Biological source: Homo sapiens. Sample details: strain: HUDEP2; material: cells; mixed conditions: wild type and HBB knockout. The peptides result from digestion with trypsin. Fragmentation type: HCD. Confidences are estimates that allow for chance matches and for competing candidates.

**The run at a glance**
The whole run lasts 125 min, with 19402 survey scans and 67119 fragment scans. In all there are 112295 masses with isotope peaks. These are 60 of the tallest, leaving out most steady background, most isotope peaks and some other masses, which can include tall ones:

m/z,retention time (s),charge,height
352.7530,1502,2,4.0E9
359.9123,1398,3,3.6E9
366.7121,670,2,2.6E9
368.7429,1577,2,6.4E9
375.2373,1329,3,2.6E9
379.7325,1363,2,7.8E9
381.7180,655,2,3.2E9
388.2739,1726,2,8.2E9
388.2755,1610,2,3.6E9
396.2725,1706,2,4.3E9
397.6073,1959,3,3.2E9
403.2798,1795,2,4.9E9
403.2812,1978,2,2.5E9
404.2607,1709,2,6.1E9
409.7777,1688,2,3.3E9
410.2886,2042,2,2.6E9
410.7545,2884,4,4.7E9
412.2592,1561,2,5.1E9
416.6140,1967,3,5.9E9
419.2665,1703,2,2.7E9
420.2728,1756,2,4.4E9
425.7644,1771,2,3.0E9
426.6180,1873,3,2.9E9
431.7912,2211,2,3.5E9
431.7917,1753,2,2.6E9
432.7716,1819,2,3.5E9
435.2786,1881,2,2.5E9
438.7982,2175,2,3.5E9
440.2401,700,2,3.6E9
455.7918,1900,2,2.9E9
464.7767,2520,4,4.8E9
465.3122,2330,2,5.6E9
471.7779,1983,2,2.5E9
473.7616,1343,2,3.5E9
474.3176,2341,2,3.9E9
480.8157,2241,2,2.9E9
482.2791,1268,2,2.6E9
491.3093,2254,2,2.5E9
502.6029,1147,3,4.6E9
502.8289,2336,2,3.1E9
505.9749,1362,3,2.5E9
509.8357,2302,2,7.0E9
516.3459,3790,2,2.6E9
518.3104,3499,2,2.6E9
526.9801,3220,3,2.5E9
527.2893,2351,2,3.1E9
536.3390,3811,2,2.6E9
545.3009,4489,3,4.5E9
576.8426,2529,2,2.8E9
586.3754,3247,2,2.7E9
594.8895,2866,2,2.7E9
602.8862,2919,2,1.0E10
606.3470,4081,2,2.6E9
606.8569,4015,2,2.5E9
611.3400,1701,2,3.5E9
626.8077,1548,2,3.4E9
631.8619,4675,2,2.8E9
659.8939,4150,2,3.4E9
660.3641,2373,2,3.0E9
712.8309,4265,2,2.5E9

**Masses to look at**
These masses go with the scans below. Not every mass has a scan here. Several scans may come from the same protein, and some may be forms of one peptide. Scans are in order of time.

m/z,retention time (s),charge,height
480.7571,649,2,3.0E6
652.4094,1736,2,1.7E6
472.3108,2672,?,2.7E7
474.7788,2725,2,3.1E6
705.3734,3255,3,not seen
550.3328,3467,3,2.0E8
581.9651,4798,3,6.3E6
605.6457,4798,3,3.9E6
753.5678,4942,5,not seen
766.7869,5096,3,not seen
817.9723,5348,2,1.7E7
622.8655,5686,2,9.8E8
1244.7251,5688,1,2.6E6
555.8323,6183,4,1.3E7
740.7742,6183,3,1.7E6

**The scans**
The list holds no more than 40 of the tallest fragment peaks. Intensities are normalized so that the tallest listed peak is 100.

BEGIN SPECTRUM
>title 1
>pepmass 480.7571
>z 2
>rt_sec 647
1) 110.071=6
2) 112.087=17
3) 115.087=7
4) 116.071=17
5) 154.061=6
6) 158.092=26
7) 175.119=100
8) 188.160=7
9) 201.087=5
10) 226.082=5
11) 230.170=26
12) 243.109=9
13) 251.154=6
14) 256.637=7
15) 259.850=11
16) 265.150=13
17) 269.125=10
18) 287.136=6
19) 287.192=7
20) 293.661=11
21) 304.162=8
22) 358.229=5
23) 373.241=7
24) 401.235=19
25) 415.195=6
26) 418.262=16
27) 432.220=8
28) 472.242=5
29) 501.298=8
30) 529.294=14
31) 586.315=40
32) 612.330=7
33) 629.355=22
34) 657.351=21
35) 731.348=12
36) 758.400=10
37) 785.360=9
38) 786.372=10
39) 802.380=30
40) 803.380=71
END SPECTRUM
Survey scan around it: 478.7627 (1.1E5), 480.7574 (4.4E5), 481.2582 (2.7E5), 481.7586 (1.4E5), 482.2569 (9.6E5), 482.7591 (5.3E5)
Annotated peaks:
y1 175.119
y2 304.162
y4 432.220
b1 287.192
b2 401.235
b3 529.294
b4 586.315
b5 657.351
y1-17 158.092
y2-17 287.136
y4-17 415.195
a2 373.241
a3 501.298
a5 629.355
prec-17^2+ 472.242
internal AE 201.087
internal NQ 243.109
R-17 immonium 112.087
tag ion 230.170
Match: (tmt)-GNQGAER
P(correct): 99%
Alternative assignments: none close

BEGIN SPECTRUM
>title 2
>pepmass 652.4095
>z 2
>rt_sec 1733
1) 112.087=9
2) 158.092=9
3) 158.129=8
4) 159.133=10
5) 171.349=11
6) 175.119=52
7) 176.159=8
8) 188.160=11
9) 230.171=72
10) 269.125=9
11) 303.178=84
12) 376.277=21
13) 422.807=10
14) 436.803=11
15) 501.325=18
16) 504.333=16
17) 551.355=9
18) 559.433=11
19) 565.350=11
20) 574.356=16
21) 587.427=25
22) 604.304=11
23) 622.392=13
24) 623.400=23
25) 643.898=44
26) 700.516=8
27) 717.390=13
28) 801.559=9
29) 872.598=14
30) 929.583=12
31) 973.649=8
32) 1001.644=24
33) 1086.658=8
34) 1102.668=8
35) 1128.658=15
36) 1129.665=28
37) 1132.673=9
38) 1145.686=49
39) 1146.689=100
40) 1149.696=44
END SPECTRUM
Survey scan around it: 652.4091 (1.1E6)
Annotated peaks:
y1 175.119
y2 303.178
y5 604.304
y6 717.390
b1 587.427
b2 700.516
b3 801.559
b4 872.598
b4^2+ 436.803
b5 1001.644
b5^2+ 501.325
b6^2+ 565.350
y1-17 158.092
a1 559.433
a5 973.649
prec-17^2+ 643.898
R-17 immonium 112.087
tag ion 230.171
Match: (tmt)-K(tmt)LTAEQR
P(correct): 99%
Alternative assignments: none close

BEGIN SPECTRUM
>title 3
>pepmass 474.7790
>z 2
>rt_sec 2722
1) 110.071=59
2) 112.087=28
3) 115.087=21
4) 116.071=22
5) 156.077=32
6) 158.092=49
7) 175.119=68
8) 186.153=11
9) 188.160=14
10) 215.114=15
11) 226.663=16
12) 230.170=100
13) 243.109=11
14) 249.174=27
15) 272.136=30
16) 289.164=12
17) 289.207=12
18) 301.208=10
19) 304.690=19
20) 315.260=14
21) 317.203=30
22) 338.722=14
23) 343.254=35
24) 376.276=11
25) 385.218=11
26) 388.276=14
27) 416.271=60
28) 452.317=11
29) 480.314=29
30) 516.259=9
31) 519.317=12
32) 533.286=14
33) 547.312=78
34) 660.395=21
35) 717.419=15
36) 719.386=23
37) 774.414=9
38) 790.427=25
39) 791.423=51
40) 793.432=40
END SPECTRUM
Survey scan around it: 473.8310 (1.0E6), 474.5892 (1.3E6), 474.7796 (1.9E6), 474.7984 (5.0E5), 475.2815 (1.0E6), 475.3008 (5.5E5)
Annotated peaks:
y1 175.119
y3 289.164
y5 533.286
b1 317.203
b2 416.271
b3 547.312
b4 660.395
b5 717.419
y1-17 158.092
y2-17 215.114
y3-17 272.136
y4-17 385.218
y5-17 516.259
a1 289.207
a2 388.276
a3 519.317
R-17 immonium 112.087
tag ion 230.170
Match: (tmt)-SVMLGGR
P(correct): 99%
Alternative assignments: none close

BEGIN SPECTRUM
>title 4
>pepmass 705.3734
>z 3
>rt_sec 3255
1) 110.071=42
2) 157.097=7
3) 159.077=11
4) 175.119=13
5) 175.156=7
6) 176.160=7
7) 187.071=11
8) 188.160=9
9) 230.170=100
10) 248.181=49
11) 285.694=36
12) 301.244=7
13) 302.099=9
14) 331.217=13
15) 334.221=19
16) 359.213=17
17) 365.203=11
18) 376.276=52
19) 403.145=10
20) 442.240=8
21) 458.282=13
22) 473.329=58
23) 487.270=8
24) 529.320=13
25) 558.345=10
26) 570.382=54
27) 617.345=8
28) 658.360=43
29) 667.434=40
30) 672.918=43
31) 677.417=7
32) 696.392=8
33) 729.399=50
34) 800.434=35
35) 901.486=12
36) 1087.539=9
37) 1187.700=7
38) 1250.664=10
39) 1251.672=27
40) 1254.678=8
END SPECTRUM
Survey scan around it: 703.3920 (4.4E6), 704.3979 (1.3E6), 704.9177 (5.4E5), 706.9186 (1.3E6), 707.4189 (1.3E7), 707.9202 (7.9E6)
Annotated peaks:
y1 376.276
y2 473.329
y3 570.382
y3^2+ 285.694
y4 667.434
y4^2+ 334.221
b1 359.213
b2 458.282
b3 529.320
b4 658.360
b5 729.399
b6 800.434
b7 901.486
b9 1087.539
a1 331.217
internal TG 159.077
internal GE 187.071
internal GED 302.099
internal TGED 403.145
tag ion 230.170
Match: (tmt)-EVAEAATGEDASSPPPK(tmt)
P(correct): 99%
Alternative assignments: none close

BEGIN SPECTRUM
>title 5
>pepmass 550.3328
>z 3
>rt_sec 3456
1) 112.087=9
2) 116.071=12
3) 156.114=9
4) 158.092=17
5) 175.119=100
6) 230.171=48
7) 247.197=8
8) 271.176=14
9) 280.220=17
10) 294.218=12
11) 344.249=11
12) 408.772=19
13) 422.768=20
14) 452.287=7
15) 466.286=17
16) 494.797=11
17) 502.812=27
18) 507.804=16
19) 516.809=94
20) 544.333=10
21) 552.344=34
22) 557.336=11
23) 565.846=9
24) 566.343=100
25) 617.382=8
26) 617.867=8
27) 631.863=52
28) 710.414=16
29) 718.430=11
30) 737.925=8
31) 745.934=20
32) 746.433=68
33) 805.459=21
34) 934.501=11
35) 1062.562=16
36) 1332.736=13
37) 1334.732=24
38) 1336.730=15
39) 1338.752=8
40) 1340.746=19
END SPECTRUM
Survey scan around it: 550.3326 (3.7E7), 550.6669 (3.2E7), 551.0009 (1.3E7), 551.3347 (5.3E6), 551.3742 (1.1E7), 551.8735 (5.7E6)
Annotated peaks:
y1 175.119
y5 617.382
y6 718.430
y7 805.459
y8 934.501
y9 1062.562
b1^2+ 294.218
b3^2+ 422.768
b4^2+ 466.286
b5^2+ 516.809
b6^2+ 566.343
b7^2+ 631.863
y1-17 158.092
y2-17 271.176
b5-18^2+ 507.804
b6-18^2+ 557.336
prec-18^3+ 544.333
R-17 immonium 112.087
tag ion 230.171
Match: (tmt)-K(tmt)QESTVMVLR
P(correct): 99%
Alternative assignments: none close

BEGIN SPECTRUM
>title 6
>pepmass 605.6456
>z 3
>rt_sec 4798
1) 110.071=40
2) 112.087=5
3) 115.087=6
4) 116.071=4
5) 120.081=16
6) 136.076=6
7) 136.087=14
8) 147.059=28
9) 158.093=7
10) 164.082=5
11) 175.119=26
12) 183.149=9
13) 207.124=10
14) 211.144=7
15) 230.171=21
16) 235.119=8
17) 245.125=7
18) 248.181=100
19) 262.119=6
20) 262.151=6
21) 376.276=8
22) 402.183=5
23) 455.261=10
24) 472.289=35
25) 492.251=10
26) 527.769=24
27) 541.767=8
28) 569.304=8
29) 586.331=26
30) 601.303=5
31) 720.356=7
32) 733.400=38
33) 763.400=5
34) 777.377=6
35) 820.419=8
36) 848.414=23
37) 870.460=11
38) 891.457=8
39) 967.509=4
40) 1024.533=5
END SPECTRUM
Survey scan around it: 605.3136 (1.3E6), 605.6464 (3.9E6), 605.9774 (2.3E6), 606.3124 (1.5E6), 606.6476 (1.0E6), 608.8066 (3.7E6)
Annotated peaks:
y1 175.119
y2 262.151
y4 472.289
y5 586.331
y6 733.400
y7 870.460
y8 967.509
y9 1024.533
b5 720.356
b7 848.414
b9^2+ 541.767
y1-17 158.093
y2-17 245.125
y4-17 455.261
y5-17 569.304
a7 820.419
internal PL-28 183.149
internal PH-28 207.124
internal PL 211.144
internal PH 235.119
internal FN 262.119
H immonium 110.071
R-17 immonium 112.087
F immonium 120.081
tag ion 230.171
Match: [+229.1629]-AGC[+71.0371]TSAGPHFNPLSR
P(correct): 90%
Alternative assignments: none close

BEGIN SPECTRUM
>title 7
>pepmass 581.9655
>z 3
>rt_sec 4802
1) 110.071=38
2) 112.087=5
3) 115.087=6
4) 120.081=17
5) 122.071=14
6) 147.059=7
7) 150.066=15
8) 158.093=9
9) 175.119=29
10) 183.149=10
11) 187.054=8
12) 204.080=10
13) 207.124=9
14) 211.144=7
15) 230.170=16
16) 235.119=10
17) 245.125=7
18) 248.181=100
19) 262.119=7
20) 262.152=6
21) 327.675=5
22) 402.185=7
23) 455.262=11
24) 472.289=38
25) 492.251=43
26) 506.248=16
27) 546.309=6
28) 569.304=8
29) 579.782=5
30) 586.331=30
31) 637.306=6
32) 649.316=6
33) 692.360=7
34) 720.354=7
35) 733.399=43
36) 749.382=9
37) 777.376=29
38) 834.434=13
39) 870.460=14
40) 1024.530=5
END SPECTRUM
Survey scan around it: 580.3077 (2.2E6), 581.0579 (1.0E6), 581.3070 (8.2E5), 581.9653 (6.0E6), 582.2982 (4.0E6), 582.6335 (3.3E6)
Against scan 6, this peptide measures about 71.04 Da lighter. The two peak together, so the shorter may have broken off the longer in the ion source. Recurring here: scan 6's y1, y2, y4, y5, y6, y7 and y9. Moved by the same mass, divided by the ion's charge: that scan's b5 to 649.316 (b4 here), b7 to 777.376 (b6 here), b9^2+ to 506.248 (b8^2+ here).
Annotated peaks:
y1 175.119
y2 262.152
y4 472.289
y5 586.331
y6 733.399
y7 870.460
y9 1024.530
b4 649.316
b5 720.354
b6 777.376
b8^2+ 506.248
b9^2+ 579.782
y1-17 158.093
y2-17 245.125
y4-17 455.262
y5-17 569.304
a5 692.360
a6 749.382
internal PL-28 183.149
internal PH-28 207.124
internal PL 211.144
internal PH 235.119
internal FN 262.119
H immonium 110.071
R-17 immonium 112.087
F immonium 120.081
tag ion 230.170
Match: [+229.1629]-GC[+71.0371]TSAGPHFNPLSR
P(correct): 90%
Alternative assignments: none close

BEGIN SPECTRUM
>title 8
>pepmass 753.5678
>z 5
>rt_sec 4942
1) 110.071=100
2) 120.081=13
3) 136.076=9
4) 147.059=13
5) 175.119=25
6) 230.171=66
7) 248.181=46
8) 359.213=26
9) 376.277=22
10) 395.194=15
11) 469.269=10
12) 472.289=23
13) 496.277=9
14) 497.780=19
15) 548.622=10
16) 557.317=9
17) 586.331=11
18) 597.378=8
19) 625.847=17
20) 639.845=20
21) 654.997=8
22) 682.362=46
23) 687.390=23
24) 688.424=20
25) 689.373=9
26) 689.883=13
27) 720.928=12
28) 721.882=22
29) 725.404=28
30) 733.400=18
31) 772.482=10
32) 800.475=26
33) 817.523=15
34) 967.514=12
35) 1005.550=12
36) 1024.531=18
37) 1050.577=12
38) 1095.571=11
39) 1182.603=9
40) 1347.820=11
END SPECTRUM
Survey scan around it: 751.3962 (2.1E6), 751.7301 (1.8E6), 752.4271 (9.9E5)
Annotated peaks:
y1 175.119
y4 472.289
y5 586.331
y6 733.400
y8 967.514
y9 1024.531
y10 1095.571
y11 1182.603
b5 687.390
b6 800.475
b7^2+ 469.269
b8^2+ 497.780
b10^2+ 639.845
b11^2+ 689.373
b13^3+ 548.622
b16^3+ 654.997
a6 772.482
H immonium 110.071
F immonium 120.081
tag ion 230.171
Match: [+229.1629]-GLTEGLHGFHVHEFGDNTAGC[+71.0371]TSAGPHFNPLSR at M+1
P(correct): 85%
Alternative assignments: none close

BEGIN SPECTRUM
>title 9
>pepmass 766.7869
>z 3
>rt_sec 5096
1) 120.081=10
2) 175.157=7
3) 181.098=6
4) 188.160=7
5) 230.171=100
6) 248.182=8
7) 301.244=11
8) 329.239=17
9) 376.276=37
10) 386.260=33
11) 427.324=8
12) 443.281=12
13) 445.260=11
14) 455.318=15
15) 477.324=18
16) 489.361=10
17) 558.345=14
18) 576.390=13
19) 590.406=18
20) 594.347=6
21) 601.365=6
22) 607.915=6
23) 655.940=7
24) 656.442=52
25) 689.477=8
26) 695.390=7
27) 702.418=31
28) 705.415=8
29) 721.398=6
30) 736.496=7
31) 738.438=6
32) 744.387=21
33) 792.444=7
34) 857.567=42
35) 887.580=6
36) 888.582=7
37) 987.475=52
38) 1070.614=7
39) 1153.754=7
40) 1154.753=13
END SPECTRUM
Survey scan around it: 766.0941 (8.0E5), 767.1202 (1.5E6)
Annotated peaks:
y1 376.276
y2 477.324
y3 576.390
y4 689.477
y6 857.567
y7^2+ 607.915
y8^2+ 656.442
b1 329.239
b2 443.281
b4 744.387
b6 987.475
b8^2+ 721.398
a1 301.244
a3 601.365
internal PK(tmt)-28 427.324
internal PK(tmt) 455.318
internal PK(tmt)PAL 736.496
tag ion 230.171
Match: (tmt)-VNWDQDPK(tmt)PALVTK(tmt)
P(correct): 99%
Alternative assignments: none close
Probable co-eluting peptide: (tmt)-SQIFSTASDNQPTVTIK(tmt) (3+, m/z 765.76): b2 445.260, y2 489.361, b3 558.345, y3 590.406, b4 705.415, b5 792.444, y6 887.580

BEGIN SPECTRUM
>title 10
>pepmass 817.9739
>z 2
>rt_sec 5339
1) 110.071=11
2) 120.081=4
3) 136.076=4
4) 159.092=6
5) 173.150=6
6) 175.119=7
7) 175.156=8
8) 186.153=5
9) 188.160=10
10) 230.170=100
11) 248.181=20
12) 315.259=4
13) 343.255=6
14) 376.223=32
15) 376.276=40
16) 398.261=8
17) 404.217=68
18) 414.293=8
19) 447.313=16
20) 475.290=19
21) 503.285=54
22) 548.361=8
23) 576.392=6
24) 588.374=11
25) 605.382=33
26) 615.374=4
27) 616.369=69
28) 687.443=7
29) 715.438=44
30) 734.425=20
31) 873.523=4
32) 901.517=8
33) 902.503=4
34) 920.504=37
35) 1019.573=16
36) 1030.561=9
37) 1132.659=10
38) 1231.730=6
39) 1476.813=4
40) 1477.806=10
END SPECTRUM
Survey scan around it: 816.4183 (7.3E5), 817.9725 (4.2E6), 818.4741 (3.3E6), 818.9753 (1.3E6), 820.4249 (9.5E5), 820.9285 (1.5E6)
Annotated peaks:
y1 376.276
y2 447.313
y3 548.361
y4 605.382
y5 734.425
y6 920.504
y7 1019.573
y8 1132.659
y9 1231.730
b1 404.217
b2 503.285
b3 616.369
b4 715.438
b5 901.517
b6 1030.561
a1 376.223
a2 475.290
a3 588.374
a4 687.443
a5 873.523
W immonium 159.092
tag ion 230.170
Match: [+229.1629]-C[+71.0371]VLVWEGTAK[+229.1629]
P(correct): 90%
Alternative assignments: none close

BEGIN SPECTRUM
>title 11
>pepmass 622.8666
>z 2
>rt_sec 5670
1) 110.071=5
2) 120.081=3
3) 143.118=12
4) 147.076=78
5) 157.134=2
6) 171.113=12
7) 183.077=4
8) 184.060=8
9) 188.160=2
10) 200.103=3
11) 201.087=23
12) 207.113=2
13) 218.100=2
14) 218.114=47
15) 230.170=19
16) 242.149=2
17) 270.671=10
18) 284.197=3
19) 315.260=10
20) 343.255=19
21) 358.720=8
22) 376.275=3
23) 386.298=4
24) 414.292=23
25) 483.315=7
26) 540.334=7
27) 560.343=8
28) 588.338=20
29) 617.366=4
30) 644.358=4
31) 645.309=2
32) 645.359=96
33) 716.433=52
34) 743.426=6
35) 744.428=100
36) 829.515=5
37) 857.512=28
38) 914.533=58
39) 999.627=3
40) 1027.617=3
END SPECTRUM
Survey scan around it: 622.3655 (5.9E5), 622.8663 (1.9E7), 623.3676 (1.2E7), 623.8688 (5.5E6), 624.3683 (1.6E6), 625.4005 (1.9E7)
Annotated peaks:
y1 147.076
y2 218.114
b1 343.255
b2 414.292
b3 588.338
b4 645.359
b5 744.428
b6 857.512
b7 914.533
b8 1027.617
y2-18 200.103
y2-17 201.087
a1 315.260
a2 386.298
a3 560.343
a4 617.366
a5 716.433
a6 829.515
a8 999.627
internal IG-28 143.118
internal IG 171.113
internal GIA 242.149
internal IGI 284.197
tag ion 230.170
Match: [+229.1629]-LAC[+71.0371]GVIGIAQ
P(correct): 90%
Alternative assignments: none close

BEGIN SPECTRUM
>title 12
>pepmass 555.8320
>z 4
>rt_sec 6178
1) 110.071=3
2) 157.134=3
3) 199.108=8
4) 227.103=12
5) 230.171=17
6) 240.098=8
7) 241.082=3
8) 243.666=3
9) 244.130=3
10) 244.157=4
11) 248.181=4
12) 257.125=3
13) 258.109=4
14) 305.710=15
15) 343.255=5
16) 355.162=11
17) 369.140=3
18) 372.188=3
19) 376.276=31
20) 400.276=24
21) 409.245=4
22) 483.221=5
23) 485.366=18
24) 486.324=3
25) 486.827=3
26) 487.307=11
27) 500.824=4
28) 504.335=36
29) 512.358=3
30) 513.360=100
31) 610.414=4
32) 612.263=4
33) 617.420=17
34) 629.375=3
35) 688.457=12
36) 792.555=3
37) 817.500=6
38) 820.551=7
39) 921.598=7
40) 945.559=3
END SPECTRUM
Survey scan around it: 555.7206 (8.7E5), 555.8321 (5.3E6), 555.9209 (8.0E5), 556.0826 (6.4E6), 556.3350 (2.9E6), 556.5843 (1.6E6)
Annotated peaks:
y1 376.276
y2 504.335
y3 617.420
y4 688.457
y5 817.500
y6 945.559
b1 343.255
b2 400.276
b3 513.360
b4 610.414
b6 820.551
b7 921.598
y2-18 486.324
y2-17 487.307
y2-17^2+ 244.157
a3 485.366
a6 792.555
internal TP 199.108
internal PE 227.103
internal EQ-18 240.098
internal QQ 257.125
internal EQ 258.109
internal PEQ 355.162
internal PPLT 409.245
internal PEQQ 483.221
internal PEQQE 612.263
tag ion 230.171
Match: (tmt)-LGLPPLTPEQQEALQK(tmt)
P(correct): 99%
Alternative assignments: none close

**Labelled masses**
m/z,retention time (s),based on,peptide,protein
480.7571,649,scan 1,(tmt)-GNQGAER,RIPK3
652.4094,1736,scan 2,(tmt)-K(tmt)LTAEQR,PRPF3
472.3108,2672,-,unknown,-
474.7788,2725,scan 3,(tmt)-SVMLGGR,PUF60
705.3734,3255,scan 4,(tmt)-EVAEAATGEDASSPPPK(tmt),VAT1
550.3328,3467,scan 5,(tmt)-K(tmt)QESTVMVLR,PUF60
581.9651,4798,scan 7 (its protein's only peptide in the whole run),[+229.1629]-GC[+71.0371]TSAGPHFNPLSR,SOD1 (rests on one peptide)
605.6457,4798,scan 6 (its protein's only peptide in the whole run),[+229.1629]-AGC[+71.0371]TSAGPHFNPLSR,SOD1 (rests on one peptide)
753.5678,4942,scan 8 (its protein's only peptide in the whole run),[+229.1629]-GLTEGLHGFHVHEFGDNTAGC[+71.0371]TSAGPHFNPLSR at M+1,SOD1 (rests on one peptide)
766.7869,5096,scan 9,(tmt)-VNWDQDPK(tmt)PALVTK(tmt),RIPK3
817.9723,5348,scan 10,[+229.1629]-C[+71.0371]VLVWEGTAK[+229.1629],PRPF3
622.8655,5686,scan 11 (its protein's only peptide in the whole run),[+229.1629]-LAC[+71.0371]GVIGIAQ,SOD1 (rests on one peptide)
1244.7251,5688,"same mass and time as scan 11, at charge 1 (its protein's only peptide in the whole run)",[+229.1629]-LAC[+71.0371]GVIGIAQ,SOD1 (rests on one peptide)
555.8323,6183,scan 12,(tmt)-LGLPPLTPEQQEALQK(tmt),PUF60
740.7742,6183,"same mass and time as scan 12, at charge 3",(tmt)-LGLPPLTPEQQEALQK(tmt),PUF60

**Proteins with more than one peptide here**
- Scans 1 and 9: 2 peptides of Receptor-interacting serine/threonine-protein kinase 3 (RIPK3, Q9Y572). These scans cover residues 82-95 and 423-429 of its 518 residues.
- Scans 2 and 10: 2 peptides of U4/U6 small nuclear ribonucleoprotein Prp3 (PRPF3, O43395). These scans cover residues 519-525 and 630-639 of its 683 residues.
- Scans 3, 5 and 12: 3 peptides of Poly(U)-binding-splicing factor PUF60 (PUF60, Q9UHX1). These scans cover residues 54-69, 192-198 and 458-467 of its 559 residues.
- Scans 6, 7, 8 and 11: 4 peptides of Superoxide dismutase [Cu-Zn] (SOD1, P00441). These scans cover residues 38-70 and 145-154 of its 154 residues.